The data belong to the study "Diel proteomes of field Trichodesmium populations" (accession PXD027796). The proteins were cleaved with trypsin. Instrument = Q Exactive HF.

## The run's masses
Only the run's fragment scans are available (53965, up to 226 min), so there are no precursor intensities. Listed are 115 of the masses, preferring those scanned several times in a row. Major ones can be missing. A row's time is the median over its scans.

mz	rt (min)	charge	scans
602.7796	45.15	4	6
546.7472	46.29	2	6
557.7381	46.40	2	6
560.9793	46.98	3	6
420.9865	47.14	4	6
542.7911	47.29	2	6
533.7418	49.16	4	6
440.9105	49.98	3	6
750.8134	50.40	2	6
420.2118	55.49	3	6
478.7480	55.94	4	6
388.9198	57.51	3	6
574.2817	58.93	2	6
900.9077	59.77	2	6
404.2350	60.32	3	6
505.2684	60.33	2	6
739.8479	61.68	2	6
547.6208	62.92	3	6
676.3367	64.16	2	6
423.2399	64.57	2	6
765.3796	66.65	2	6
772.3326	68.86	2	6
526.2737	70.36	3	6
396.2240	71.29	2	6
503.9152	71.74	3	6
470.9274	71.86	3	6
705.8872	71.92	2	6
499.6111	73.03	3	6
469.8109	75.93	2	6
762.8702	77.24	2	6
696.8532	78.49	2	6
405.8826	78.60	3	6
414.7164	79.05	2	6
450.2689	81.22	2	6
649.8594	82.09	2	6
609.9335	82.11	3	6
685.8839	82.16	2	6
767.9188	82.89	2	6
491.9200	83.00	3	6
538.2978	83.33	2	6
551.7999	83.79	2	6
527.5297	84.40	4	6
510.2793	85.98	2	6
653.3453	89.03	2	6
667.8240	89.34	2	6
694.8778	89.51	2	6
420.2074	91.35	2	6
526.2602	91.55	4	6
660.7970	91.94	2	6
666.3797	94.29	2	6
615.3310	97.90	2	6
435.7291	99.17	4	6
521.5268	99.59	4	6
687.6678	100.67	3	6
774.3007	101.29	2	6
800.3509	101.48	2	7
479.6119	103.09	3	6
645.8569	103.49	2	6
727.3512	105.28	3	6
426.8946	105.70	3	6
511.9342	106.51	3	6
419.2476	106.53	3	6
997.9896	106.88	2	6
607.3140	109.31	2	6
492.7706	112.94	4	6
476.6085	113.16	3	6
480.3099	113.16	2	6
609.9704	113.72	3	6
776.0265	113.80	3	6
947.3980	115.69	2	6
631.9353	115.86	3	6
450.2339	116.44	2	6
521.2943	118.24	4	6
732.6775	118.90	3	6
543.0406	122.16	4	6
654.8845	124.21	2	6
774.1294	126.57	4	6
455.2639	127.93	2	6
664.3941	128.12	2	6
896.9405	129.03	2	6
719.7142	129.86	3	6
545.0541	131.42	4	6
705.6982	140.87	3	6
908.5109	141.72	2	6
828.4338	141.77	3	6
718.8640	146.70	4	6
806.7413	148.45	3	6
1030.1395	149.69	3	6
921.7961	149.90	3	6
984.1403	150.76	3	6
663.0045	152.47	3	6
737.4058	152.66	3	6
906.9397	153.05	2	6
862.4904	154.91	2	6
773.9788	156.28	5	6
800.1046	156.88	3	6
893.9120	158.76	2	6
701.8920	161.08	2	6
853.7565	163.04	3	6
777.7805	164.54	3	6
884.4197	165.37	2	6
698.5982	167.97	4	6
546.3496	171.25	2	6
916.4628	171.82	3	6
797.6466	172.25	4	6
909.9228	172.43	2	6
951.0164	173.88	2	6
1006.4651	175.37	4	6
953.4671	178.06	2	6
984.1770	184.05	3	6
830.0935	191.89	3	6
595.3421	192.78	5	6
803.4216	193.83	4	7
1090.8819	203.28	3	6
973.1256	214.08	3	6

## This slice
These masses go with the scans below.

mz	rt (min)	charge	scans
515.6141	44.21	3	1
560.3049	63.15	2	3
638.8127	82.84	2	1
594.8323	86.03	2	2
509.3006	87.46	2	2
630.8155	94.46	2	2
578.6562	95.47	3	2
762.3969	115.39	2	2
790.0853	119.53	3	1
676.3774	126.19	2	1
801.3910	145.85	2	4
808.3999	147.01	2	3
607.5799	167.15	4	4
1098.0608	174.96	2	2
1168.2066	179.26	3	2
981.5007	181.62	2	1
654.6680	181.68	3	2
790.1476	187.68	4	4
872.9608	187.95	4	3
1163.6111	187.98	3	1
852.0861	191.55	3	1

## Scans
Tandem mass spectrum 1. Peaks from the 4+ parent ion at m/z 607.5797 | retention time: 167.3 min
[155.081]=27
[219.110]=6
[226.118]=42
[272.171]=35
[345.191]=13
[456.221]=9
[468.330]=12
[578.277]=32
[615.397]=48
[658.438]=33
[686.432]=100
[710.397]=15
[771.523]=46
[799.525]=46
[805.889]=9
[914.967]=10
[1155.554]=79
Best hit: RVVLFALPGAFTPTC(+57.02)SSTHLPR
Est. probability: 0.90
Fragment matches:
[155.081]=27 internal PG
[219.110]=6 internal FA
[226.118]=42 internal PGA
[272.171]=35 y2
[345.191]=13 ?
[456.221]=9 ?
[468.330]=12 b4
[578.277]=32 y10++
[615.397]=48 b5
[658.438]=33 a6
[686.432]=100 b6
[710.397]=15 y6
[771.523]=46 a7
[799.525]=46 b7
[805.889]=9 y15-H2O++
[914.967]=10 ?
[1155.554]=79 y10

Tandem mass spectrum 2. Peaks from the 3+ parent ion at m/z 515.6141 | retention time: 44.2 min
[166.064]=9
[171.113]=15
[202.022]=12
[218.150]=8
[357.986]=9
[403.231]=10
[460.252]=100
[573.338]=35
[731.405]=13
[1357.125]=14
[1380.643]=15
Best hit: VAKEVGTEGTLGGQAK
Est. probability: 0.90
Fragment matches:
[166.064]=9 ?
[171.113]=15 b2
[202.022]=12 ?
[218.150]=8 y2
[357.986]=9 ?
[403.231]=10 y4
[460.252]=100 y5
[573.338]=35 y6
[731.405]=13 y8
[1357.125]=14 ?
[1380.643]=15 ?

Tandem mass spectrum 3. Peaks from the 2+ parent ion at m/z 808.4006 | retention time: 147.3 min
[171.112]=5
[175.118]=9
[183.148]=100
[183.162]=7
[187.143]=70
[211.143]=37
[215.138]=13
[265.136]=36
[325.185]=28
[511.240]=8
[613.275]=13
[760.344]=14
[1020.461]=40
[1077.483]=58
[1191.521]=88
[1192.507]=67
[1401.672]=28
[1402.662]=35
Best hit: TIPINGPYFC(+71.04)YTR
Est. probability: 0.70
Fragment matches:
[171.112]=5 ?
[175.118]=9 y1
[183.148]=100 internal IP-CO
[183.162]=7 ?
[187.143]=70 a2
[211.143]=37 internal IP
[215.138]=13 b2
[265.136]=36 ?
[325.185]=28 internal PIN
[511.240]=8 ?
[613.275]=13 y4
[760.344]=14 y5
[1020.461]=40 y7
[1077.483]=58 y8
[1191.521]=88 y9
[1192.507]=67 ?
[1401.672]=28 y11
[1402.662]=35 ?

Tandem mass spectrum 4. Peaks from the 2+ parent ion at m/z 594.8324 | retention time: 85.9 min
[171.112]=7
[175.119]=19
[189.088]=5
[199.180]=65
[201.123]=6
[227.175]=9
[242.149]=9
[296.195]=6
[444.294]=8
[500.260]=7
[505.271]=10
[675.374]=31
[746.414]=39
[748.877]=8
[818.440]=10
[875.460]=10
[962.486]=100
Best hit: IISEAGISSGVR
Est. probability: 0.99
Fragment matches:
[171.112]=7 internal GI
[175.119]=19 y1
[189.088]=5 ?
[199.180]=65 a2
[201.123]=6 internal IS
[227.175]=9 b2
[242.149]=9 internal AGI
[296.195]=6 b3-H2O
[444.294]=8 ?
[500.260]=7 ?
[505.271]=10 y5
[675.374]=31 y7
[746.414]=39 y8
[748.877]=8 ?
[818.440]=10 ?
[875.460]=10 y9
[962.486]=100 y10

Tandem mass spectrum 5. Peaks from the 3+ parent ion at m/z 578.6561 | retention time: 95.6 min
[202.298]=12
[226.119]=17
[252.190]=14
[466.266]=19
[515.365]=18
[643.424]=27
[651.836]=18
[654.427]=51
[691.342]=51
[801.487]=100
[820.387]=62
Best hit: KQFASEEISAQVLRK
Est. probability: 0.90
Fragment matches:
[202.298]=12 ?
[226.119]=17 ?
[252.190]=14 ?
[466.266]=19 ?
[515.365]=18 y4
[643.424]=27 y5
[651.836]=18 ?
[654.427]=51 ?
[691.342]=51 b6
[801.487]=100 y7
[820.387]=62 b7

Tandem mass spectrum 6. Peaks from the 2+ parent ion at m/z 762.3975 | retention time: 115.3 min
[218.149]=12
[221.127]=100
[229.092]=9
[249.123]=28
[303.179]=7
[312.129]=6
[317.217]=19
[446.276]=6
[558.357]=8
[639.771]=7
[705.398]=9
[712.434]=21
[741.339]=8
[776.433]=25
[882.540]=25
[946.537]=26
Best hit: TFNNTGIAM(+15.99)LQVAK
Est. probability: 0.99
Fragment matches:
[218.149]=12 y2
[221.127]=100 a2
[229.092]=9 internal NN
[249.123]=28 b2
[303.179]=7 ?
[312.129]=6 ?
[317.217]=19 y3
[446.276]=6 ?
[558.357]=8 y5
[639.771]=7 ?
[705.398]=9 y6
[712.434]=21 y7-CH4SO
[741.339]=8 ?
[776.433]=25 y7
[882.540]=25 y9-CH4SO
[946.537]=26 y9

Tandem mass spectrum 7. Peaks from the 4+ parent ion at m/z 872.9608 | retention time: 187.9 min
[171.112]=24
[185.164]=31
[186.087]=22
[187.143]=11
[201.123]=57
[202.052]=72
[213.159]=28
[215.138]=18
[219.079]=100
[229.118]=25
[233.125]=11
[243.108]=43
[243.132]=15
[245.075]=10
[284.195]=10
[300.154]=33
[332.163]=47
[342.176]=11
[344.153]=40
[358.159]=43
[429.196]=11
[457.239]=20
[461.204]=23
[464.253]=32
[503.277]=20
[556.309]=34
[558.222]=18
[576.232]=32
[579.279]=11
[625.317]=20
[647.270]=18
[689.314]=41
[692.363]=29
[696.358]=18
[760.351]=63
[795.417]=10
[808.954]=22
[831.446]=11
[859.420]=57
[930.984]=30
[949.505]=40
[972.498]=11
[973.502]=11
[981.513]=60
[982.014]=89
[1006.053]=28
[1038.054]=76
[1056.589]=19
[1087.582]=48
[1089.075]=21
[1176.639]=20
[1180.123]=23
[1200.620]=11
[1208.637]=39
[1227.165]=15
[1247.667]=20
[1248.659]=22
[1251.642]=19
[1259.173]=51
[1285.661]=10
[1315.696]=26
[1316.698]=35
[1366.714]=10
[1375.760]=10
Best hit: AM(+15.99)LEDIAVLTGGQVITEDAGLKLENAKLDM(+15.99)LGK
Est. probability: 0.99
Fragment matches:
[171.112]=24 internal AV
[185.164]=31 internal VL-CO
[186.087]=22 internal GQ
[187.143]=11 internal LT-CO
[201.123]=57 internal DI-CO
[202.052]=72 ?
[213.159]=28 internal VL
[215.138]=18 internal LT
[219.079]=100 b2
[229.118]=25 internal DI
[233.125]=11 ?
[243.108]=43 internal GGQ
[243.132]=15 internal LE
[245.075]=10 internal ED
[284.195]=10 internal IAV
[300.154]=33 internal DIA
[332.163]=47 b3
[342.176]=11 internal GGQV
[344.153]=40 internal TGGQ
[358.159]=43 internal LED
[429.196]=11 internal EDIA
[457.239]=20 ?
[461.204]=23 b4
[464.253]=32 y4
[503.277]=20 y9++
[556.309]=34 ?
[558.222]=18 b5-H2O
[576.232]=32 b5
[579.279]=11 y5
[625.317]=20 b6-CH4SO
[647.270]=18 ?
[689.314]=41 b6
[692.363]=29 y6
[696.358]=18 b7-CH4SO
[760.351]=63 b7
[795.417]=10 b8-CH4SO
[808.954]=22 y15++
[831.446]=11 ?
[859.420]=57 b8
[930.984]=30 y17++
[949.505]=40 ?
[972.498]=11 b9
[973.502]=11 b9 iso1
[981.513]=60 y18++
[982.014]=89 y18++ iso1
[1006.053]=28 y19-CH4SO++
[1038.054]=76 y19++
[1056.589]=19 ?
[1087.582]=48 y20++
[1089.075]=21 ?
[1176.639]=20 y23-CH4SO++
[1180.123]=23 y22++
[1200.620]=11 ?
[1208.637]=39 y23++
[1227.165]=15 y24-CH4SO++
[1247.667]=20 y11
[1248.659]=22 y11 iso1
[1251.642]=19 ?
[1259.173]=51 y24++
[1285.661]=10 ?
[1315.696]=26 y25++
[1316.698]=35 ?
[1366.714]=10 ?
[1375.760]=10 y12

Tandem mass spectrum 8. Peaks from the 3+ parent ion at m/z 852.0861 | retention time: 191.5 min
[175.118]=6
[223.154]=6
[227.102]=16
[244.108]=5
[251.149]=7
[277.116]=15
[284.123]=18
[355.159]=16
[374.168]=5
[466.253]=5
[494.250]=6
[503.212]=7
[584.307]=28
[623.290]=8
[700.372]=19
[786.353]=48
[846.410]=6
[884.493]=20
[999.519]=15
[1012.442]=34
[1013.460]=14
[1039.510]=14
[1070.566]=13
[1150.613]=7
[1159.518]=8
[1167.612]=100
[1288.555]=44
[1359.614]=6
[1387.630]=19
Best hit: HLGWEYPEFEVPPDALSHFRK
Est. probability: 0.90
Fragment matches:
[175.118]=6 ?
[223.154]=6 a2
[227.102]=16 internal PE
[244.108]=5 internal GW
[251.149]=7 b2
[277.116]=15 internal EF
[284.123]=18 internal PDA
[355.159]=16 ?
[374.168]=5 internal PEF
[466.253]=5 a4
[494.250]=6 b4
[503.212]=7 internal PEFE
[584.307]=28 y10++
[623.290]=8 b5
[700.372]=19 ?
[786.353]=48 b6
[846.410]=6 prec-NH3+++
[884.493]=20 ?
[999.519]=15 ?
[1012.442]=34 b8
[1013.460]=14 ?
[1039.510]=14 ?
[1070.566]=13 y9
[1150.613]=7 y10-NH3
[1159.518]=8 b9
[1167.612]=100 y10
[1288.555]=44 b10
[1359.614]=6 ?
[1387.630]=19 b11

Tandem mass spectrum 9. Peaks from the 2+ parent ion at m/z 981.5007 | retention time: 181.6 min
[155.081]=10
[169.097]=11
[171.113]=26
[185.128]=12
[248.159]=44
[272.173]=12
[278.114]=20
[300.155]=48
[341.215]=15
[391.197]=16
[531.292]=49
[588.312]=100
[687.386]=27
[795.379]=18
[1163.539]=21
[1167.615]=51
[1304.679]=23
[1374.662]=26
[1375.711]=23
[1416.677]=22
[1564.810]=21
Best hit: GLEVGMAHGYFIVGPWTK
Est. probability: 0.99
Fragment matches:
[155.081]=10 internal GP
[169.097]=11 ?
[171.113]=26 b2
[185.128]=12 ?
[248.159]=44 y2
[272.173]=12 ?
[278.114]=20 ?
[300.155]=48 b3
[341.215]=15 ?
[391.197]=16 ?
[531.292]=49 y4
[588.312]=100 y5
[687.386]=27 y6
[795.379]=18 b8
[1163.539]=21 ?
[1167.615]=51 y10
[1304.679]=23 y11
[1374.662]=26 ?
[1375.711]=23 y12
[1416.677]=22 ?
[1564.810]=21 ?

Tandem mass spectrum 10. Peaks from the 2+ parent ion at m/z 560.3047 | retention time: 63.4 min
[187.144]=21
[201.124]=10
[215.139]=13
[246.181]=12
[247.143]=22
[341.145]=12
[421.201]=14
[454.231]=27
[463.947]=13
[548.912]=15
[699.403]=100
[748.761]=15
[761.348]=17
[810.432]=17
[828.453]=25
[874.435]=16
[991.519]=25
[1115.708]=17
Best hit: KYEPENLVK
Est. probability: 0.99
Fragment matches:
[187.144]=21 ?
[201.124]=10 ?
[215.139]=13 ?
[246.181]=12 y2
[247.143]=22 ?
[341.145]=12 internal PEN
[421.201]=14 b3
[454.231]=27 internal PENL
[463.947]=13 ?
[548.912]=15 ?
[699.403]=100 y6
[748.761]=15 ?
[761.348]=17 b6
[810.432]=17 y7-H2O
[828.453]=25 y7
[874.435]=16 b7
[991.519]=25 y8
[1115.708]=17 ?

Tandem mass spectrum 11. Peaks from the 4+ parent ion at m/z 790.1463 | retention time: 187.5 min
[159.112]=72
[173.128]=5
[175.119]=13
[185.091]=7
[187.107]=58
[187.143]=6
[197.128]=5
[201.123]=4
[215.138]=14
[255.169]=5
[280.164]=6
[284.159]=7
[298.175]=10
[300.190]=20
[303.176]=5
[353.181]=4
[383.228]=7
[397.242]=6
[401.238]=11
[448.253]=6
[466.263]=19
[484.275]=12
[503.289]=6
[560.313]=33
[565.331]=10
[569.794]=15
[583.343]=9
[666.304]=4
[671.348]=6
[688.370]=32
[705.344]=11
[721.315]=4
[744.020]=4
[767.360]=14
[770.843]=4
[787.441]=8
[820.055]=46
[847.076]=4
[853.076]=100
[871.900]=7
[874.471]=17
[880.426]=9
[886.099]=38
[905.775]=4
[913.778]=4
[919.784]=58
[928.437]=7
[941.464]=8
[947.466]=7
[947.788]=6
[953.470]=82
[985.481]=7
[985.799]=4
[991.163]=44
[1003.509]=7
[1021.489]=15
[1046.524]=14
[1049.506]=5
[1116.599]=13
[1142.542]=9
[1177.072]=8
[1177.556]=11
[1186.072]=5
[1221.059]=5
Best hit: SVLSTTVASADLAGRFPSGSDLESVQGSLQR with a sodium ion in place of a proton (+21.982 Da); the site is not settled
Est. probability: 0.40
Fragment matches:
[159.112]=72 a2
[173.128]=5 internal LS-CO
[175.119]=13 y1
[185.091]=7 internal PS
[187.107]=58 b2
[187.143]=6 ?
[197.128]=5 ?
[201.123]=4 internal LS
[215.138]=14 ?
[255.169]=5 ?
[280.164]=6 ?
[284.159]=7 ?
[298.175]=10 ?
[300.190]=20 b3
[303.176]=5 y2
[353.181]=4 ?
[383.228]=7 ?
[397.242]=6 ?
[401.238]=11 internal VLST
[448.253]=6 ?
[466.263]=19 ?
[484.275]=12 ?
[503.289]=6 y4
[560.313]=33 y5
[565.331]=10 ?
[569.794]=15 ?
[583.343]=9 ?
[666.304]=4 ?
[671.348]=6 y6-NH3
[688.370]=32 y6
[705.344]=11 ?
[721.315]=4 ?
[744.020]=4 ?
[767.360]=14 ?
[770.843]=4 ?
[787.441]=8 y7
[820.055]=46 ?
[847.076]=4 ?
[853.076]=100 ?
[871.900]=7 ?
[874.471]=17 y8
[880.426]=9 ?
[886.099]=38 ?
[905.775]=4 ?
[913.778]=4 ?
[919.784]=58 ?
[928.437]=7 ?
[941.464]=8 ?
[947.466]=7 ?
[947.788]=6 ?
[953.470]=82 y28+++
[985.481]=7 ?
[985.799]=4 ?
[991.163]=44 y29+++
[1003.509]=7 y9
[1021.489]=15 b21++
[1046.524]=14 ?
[1049.506]=5 ?
[1116.599]=13 y10
[1142.542]=9 b23++
[1177.072]=8 b24-H2O++
[1177.556]=11 b24-NH3++
[1186.072]=5 b24++
[1221.059]=5 ?

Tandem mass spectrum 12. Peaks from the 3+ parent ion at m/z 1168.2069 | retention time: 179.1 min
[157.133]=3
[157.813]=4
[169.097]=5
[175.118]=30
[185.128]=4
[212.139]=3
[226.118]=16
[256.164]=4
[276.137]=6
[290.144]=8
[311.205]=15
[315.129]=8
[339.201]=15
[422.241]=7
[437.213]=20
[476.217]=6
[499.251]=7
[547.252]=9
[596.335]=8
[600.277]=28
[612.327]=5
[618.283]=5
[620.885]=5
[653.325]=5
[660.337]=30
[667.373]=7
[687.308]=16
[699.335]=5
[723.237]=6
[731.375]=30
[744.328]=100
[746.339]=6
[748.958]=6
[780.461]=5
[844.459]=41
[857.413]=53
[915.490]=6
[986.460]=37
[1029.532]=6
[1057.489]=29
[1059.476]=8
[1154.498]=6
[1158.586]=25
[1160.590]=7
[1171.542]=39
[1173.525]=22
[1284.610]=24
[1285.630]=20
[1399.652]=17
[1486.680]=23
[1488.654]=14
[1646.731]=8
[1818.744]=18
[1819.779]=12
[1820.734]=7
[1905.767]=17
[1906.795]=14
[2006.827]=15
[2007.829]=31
Best hit: not identified

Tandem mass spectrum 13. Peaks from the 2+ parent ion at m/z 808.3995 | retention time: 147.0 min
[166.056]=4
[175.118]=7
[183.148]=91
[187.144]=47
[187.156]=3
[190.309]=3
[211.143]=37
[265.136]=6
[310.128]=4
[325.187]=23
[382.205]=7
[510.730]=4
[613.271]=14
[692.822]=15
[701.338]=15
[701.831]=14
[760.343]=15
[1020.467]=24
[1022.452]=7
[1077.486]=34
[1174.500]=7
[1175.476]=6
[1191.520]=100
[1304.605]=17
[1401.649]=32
Best hit: TIPINGPYFC(+71.04)YTR
Est. probability: 0.70
Fragment matches:
[166.056]=4 ?
[175.118]=7 y1
[183.148]=91 internal IP-CO
[187.144]=47 a2
[187.156]=3 ?
[190.309]=3 ?
[211.143]=37 internal IP
[265.136]=6 ?
[310.128]=4 ?
[325.187]=23 internal PIN
[382.205]=7 internal PING
[510.730]=4 y7++
[613.271]=14 y4
[692.822]=15 y11-NH3++
[701.338]=15 y11++
[701.831]=14 ?
[760.343]=15 y5
[1020.467]=24 y7
[1022.452]=7 ?
[1077.486]=34 y8
[1174.500]=7 y9-NH3
[1175.476]=6 ?
[1191.520]=100 y9
[1304.605]=17 y10
[1401.649]=32 y11

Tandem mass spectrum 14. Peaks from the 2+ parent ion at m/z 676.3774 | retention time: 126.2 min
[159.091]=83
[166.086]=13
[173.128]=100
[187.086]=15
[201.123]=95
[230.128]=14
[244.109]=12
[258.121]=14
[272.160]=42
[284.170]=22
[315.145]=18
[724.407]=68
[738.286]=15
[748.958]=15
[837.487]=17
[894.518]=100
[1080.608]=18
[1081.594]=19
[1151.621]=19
Best hit: SIAWGIAQQLHK
Est. probability: 0.99
Fragment matches:
[159.091]=83 immonium W
[166.086]=13 ?
[173.128]=100 a2
[187.086]=15 ?
[201.123]=95 b2
[230.128]=14 internal AW-CO
[244.109]=12 internal WG
[258.121]=14 internal AW
[272.160]=42 b3
[284.170]=22 y2
[315.145]=18 internal AWG
[724.407]=68 y6
[738.286]=15 ?
[748.958]=15 ?
[837.487]=17 y7
[894.518]=100 y8
[1080.608]=18 y9
[1081.594]=19 ?
[1151.621]=19 y10

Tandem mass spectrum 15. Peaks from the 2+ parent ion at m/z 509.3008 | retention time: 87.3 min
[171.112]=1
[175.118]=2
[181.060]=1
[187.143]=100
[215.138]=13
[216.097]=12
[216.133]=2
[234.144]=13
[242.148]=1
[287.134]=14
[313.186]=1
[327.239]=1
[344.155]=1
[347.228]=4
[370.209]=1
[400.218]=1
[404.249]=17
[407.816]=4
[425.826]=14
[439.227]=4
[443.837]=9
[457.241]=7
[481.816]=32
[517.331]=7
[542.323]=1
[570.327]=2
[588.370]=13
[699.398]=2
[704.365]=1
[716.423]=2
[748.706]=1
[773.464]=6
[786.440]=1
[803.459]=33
Best hit: TISQALGISK
Est. probability: 0.99
Fragment matches:
[171.112]=1 internal LG
[175.118]=2 ?
[181.060]=1 ?
[187.143]=100 a2
[215.138]=13 b2
[216.097]=12 internal SQ
[216.133]=2 y2-H2O
[234.144]=13 y2
[242.148]=1 internal ALG
[287.134]=14 internal SQA
[313.186]=1 internal QAL
[327.239]=1 ?
[344.155]=1 ?
[347.228]=4 y3
[370.209]=1 internal QALG
[400.218]=1 internal ISQA
[404.249]=17 y4
[407.816]=4 ?
[425.826]=14 ?
[439.227]=4 ?
[443.837]=9 ?
[457.241]=7 ?
[481.816]=32 ?
[517.331]=7 y5
[542.323]=1 ?
[570.327]=2 ?
[588.370]=13 y6
[699.398]=2 y7-NH3
[704.365]=1 ?
[716.423]=2 y7
[748.706]=1 ?
[773.464]=6 ?
[786.440]=1 y8-NH3
[803.459]=33 y8

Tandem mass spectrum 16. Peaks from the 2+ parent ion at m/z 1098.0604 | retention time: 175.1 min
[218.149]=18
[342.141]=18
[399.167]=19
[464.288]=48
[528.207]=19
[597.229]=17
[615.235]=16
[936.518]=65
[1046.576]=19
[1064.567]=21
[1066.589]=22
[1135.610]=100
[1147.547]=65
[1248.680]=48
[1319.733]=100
Best hit: SGGSAANSMIALAQSGGTGIFVAK
Est. probability: 0.90
Fragment matches:
[218.149]=18 y2
[342.141]=18 b5-H2O
[399.167]=19 ?
[464.288]=48 y4
[528.207]=19 b7-NH3
[597.229]=17 ?
[615.235]=16 b8-NH3
[936.518]=65 y10
[1046.576]=19 y11-H2O
[1064.567]=21 y11
[1066.589]=22 ?
[1135.610]=100 y12
[1147.547]=65 ?
[1248.680]=48 y13
[1319.733]=100 y14

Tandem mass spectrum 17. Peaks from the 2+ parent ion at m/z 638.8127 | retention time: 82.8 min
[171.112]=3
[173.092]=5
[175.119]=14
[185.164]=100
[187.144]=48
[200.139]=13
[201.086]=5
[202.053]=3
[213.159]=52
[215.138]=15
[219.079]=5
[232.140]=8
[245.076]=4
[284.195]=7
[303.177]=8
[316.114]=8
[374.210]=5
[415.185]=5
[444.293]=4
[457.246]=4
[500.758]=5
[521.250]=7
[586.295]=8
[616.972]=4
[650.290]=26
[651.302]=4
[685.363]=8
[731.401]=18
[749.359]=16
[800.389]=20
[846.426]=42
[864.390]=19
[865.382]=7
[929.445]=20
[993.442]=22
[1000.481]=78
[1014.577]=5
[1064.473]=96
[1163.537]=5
Best hit: IVAEDVEM(+15.99)AAGR
Est. probability: 0.99
Fragment matches:
[171.112]=3 internal VA
[173.092]=5 internal AE-CO
[175.119]=14 y1
[185.164]=100 a2
[187.144]=48 ?
[200.139]=13 ?
[201.086]=5 internal AE
[202.053]=3 ?
[213.159]=52 b2
[215.138]=15 ?
[219.079]=5 internal M(+15.99)A
[232.140]=8 y2
[245.076]=4 internal ED
[284.195]=7 b3
[303.177]=8 y3
[316.114]=8 internal AED
[374.210]=5 y4
[415.185]=5 internal VAED
[444.293]=4 ?
[457.246]=4 ?
[500.758]=5 ?
[521.250]=7 y5
[586.295]=8 y6-CH4SO
[616.972]=4 ?
[650.290]=26 y6
[651.302]=4 ?
[685.363]=8 y7-CH4SO
[731.401]=18 ?
[749.359]=16 y7
[800.389]=20 y8-CH4SO
[846.426]=42 ?
[864.390]=19 y8
[865.382]=7 ?
[929.445]=20 ?
[993.442]=22 y9
[1000.481]=78 ?
[1014.577]=5 ?
[1064.473]=96 y10
[1163.537]=5 y11

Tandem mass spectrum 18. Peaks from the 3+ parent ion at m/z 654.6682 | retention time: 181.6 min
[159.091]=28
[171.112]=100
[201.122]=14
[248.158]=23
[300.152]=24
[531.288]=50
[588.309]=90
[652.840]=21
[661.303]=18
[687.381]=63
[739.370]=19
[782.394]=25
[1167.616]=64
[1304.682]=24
The same neutral mass as scan 9, at another charge and at about the same time. Recurring here: that scan's b2, b3, y2, y4, y5, y6, y10 and y11.
Best hit: GLEVGMAHGYFIVGPWTK
Est. probability: 0.99
Fragment matches:
[159.091]=28 immonium W
[171.112]=100 b2
[201.122]=14 ?
[248.158]=23 y2
[300.152]=24 b3
[531.288]=50 y4
[588.309]=90 y5
[652.840]=21 y11++
[661.303]=18 ?
[687.381]=63 y6
[739.370]=19 ?
[782.394]=25 y14++
[1167.616]=64 y10
[1304.682]=24 y11

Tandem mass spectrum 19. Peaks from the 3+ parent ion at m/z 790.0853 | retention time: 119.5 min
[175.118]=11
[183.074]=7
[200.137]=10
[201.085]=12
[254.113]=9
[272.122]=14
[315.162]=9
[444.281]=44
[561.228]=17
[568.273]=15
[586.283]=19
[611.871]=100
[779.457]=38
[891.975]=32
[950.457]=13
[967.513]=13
Best hit: EAAAKDPSNFDPRHFLKPSIK
Est. probability: 0.90
Fragment matches:
[175.118]=11 ?
[183.074]=7 b2-H2O
[200.137]=10 internal AK
[201.085]=12 b2
[254.113]=9 b3-H2O
[272.122]=14 b3
[315.162]=9 internal AKD
[444.281]=44 y4
[561.228]=17 internal PSNFD
[568.273]=15 b6-H2O
[586.283]=19 b6
[611.871]=100 y10++
[779.457]=38 internal PRHFLK
[891.975]=32 y15++
[950.457]=13 ?
[967.513]=13 ?

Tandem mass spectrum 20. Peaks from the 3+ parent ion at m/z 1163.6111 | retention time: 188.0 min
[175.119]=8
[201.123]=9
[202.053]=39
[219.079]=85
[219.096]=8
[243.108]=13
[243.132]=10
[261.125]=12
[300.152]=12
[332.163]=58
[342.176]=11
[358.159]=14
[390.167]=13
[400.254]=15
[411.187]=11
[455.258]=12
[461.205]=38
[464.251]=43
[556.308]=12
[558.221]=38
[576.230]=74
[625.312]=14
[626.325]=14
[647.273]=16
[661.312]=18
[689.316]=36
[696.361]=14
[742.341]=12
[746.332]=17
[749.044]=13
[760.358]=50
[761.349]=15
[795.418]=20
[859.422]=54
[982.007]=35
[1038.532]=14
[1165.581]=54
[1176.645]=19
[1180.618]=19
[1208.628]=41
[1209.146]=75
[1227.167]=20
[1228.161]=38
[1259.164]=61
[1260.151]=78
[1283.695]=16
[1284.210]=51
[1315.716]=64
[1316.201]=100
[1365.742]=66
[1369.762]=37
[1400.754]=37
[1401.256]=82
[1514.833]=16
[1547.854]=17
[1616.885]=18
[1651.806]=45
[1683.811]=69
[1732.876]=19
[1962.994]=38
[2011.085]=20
The same neutral mass as scan 7, at another charge and at about the same time. The peaks in common include scan 7's b5, b6, b7, b8, y4, y23++, y24++ and y25++.
Best hit: AM(+15.99)LEDIAVLTGGQVITEDAGLKLENAKLDM(+15.99)LGK
Est. probability: 0.90
Fragment matches:
[175.119]=8 ?
[201.123]=9 ?
[202.053]=39 ?
[219.079]=85 b2
[219.096]=8 ?
[243.108]=13 internal GGQ
[243.132]=10 ?
[261.125]=12 ?
[300.152]=12 ?
[332.163]=58 b3
[342.176]=11 internal GGQV
[358.159]=14 internal LED
[390.167]=13 internal M(+15.99)LE
[400.254]=15 y4-CH4SO
[411.187]=11 ?
[455.258]=12 ?
[461.205]=38 b4
[464.251]=43 y4
[556.308]=12 ?
[558.221]=38 b5-H2O
[576.230]=74 b5
[625.312]=14 ?
[626.325]=14 ?
[647.273]=16 ?
[661.312]=18 ?
[689.316]=36 b6
[696.361]=14 ?
[742.341]=12 b7-H2O
[746.332]=17 ?
[749.044]=13 ?
[760.358]=50 b7
[761.349]=15 ?
[795.418]=20 b8-CH4SO
[859.422]=54 b8
[982.007]=35 ?
[1038.532]=14 ?
[1165.581]=54 ?
[1176.645]=19 y23-CH4SO++
[1180.618]=19 ?
[1208.628]=41 y23++
[1209.146]=75 ?
[1227.167]=20 y24-CH4SO++
[1228.161]=38 ?
[1259.164]=61 y24++
[1260.151]=78 ?
[1283.695]=16 ?
[1284.210]=51 ?
[1315.716]=64 y25++
[1316.201]=100 ?
[1365.742]=66 ?
[1369.762]=37 ?
[1400.754]=37 y27++
[1401.256]=82 y27++ iso1
[1514.833]=16 y29++
[1547.854]=17 ?
[1616.885]=18 y15
[1651.806]=45 ?
[1683.811]=69 ?
[1732.876]=19 ?
[1962.994]=38 ?
[2011.085]=20 ?

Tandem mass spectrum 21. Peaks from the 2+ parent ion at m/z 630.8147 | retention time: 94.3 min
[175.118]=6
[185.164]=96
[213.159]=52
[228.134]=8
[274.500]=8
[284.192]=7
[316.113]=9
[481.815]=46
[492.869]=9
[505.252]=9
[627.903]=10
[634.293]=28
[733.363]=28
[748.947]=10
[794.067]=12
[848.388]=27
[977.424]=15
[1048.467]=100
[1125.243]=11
Against scan 17, this peptide measures about 16.00 Da lighter. The peaks in common include that scan's b2, b3 and y1. Shifted by that mass: scan 17's y5 to 505.252, y6 to 634.293, y7 to 733.363, y8 to 848.388, y9 to 977.424.
Best hit: IVAEDVEMAAGR
Est. probability: 0.99
Fragment matches:
[175.118]=6 y1
[185.164]=96 a2
[213.159]=52 b2
[228.134]=8 ?
[274.500]=8 ?
[284.192]=7 b3
[316.113]=9 internal AED
[481.815]=46 ?
[492.869]=9 ?
[505.252]=9 y5
[627.903]=10 ?
[634.293]=28 y6
[733.363]=28 y7
[748.947]=10 ?
[794.067]=12 ?
[848.388]=27 y8
[977.424]=15 y9
[1048.467]=100 y10
[1125.243]=11 ?

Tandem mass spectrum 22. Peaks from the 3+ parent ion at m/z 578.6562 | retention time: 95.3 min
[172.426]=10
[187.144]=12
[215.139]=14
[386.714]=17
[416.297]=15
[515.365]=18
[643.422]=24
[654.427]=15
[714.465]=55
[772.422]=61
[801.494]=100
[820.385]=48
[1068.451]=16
The same precursor as scan 5 and at about the same time. Shared peaks include scan 5's b7, y4, y5 and y7.
Best hit: KQFASEEISAQVLRK
Est. probability: 0.90
Fragment matches:
[172.426]=10 ?
[187.144]=12 ?
[215.139]=14 ?
[386.714]=17 ?
[416.297]=15 y3
[515.365]=18 y4
[643.422]=24 y5
[654.427]=15 ?
[714.465]=55 y6
[772.422]=61 ?
[801.494]=100 y7
[820.385]=48 b7
[1068.451]=16 ?

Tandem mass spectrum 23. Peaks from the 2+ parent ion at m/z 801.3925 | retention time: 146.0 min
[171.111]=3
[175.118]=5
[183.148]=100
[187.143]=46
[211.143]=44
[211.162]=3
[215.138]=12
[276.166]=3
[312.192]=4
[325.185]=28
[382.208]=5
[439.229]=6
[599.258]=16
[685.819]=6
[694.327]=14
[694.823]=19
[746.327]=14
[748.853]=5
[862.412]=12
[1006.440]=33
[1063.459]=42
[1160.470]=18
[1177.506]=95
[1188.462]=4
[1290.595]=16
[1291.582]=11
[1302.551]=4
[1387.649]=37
Best hit: TIPINGPYFC(+57.02)YTR
Est. probability: 0.99
Fragment matches:
[171.111]=3 ?
[175.118]=5 y1
[183.148]=100 internal IP-CO
[187.143]=46 a2
[211.143]=44 internal IP
[211.162]=3 ?
[215.138]=12 b2
[276.166]=3 y2
[312.192]=4 b3
[325.185]=28 internal PIN
[382.208]=5 internal PING
[439.229]=6 y3
[599.258]=16 y4
[685.819]=6 ?
[694.327]=14 y11++
[694.823]=19 y11++ iso1
[746.327]=14 y5
[748.853]=5 ?
[862.412]=12 ?
[1006.440]=33 y7
[1063.459]=42 y8
[1160.470]=18 y9-NH3
[1177.506]=95 y9
[1188.462]=4 ?
[1290.595]=16 y10
[1291.582]=11 ?
[1302.551]=4 ?
[1387.649]=37 y11

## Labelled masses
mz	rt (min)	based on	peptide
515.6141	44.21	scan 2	VAKEVGTEGTLGGQAK
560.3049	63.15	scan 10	KYEPENLVK
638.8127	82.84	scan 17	IVAEDVEM(+15.99)AAGR
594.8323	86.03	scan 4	IISEAGISSGVR
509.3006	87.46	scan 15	TISQALGISK
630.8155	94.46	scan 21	IVAEDVEMAAGR
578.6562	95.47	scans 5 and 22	KQFASEEISAQVLRK
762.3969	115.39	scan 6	TFNNTGIAM(+15.99)LQVAK
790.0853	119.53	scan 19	EAAAKDPSNFDPRHFLKPSIK
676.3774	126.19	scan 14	SIAWGIAQQLHK
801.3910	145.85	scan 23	TIPINGPYFC(+57.02)YTR
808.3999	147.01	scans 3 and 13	TIPINGPYFC(+71.04)YTR (uncertain)
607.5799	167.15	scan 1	RVVLFALPGAFTPTC(+57.02)SSTHLPR
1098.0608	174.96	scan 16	SGGSAANSMIALAQSGGTGIFVAK
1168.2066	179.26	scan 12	unknown
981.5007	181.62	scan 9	GLEVGMAHGYFIVGPWTK
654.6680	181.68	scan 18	GLEVGMAHGYFIVGPWTK
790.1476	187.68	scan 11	SVLSTTVASADLAGRFPSGSDLESVQGSLQR and a sodium ion in place of a proton (+21.982 Da), position not fixed by the fragments (only a guess)
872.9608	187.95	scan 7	AM(+15.99)LEDIAVLTGGQVITEDAGLKLENAKLDM(+15.99)LGK
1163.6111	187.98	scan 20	AM(+15.99)LEDIAVLTGGQVITEDAGLKLENAKLDM(+15.99)LGK
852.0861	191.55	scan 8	HLGWEYPEFEVPPDALSHFRK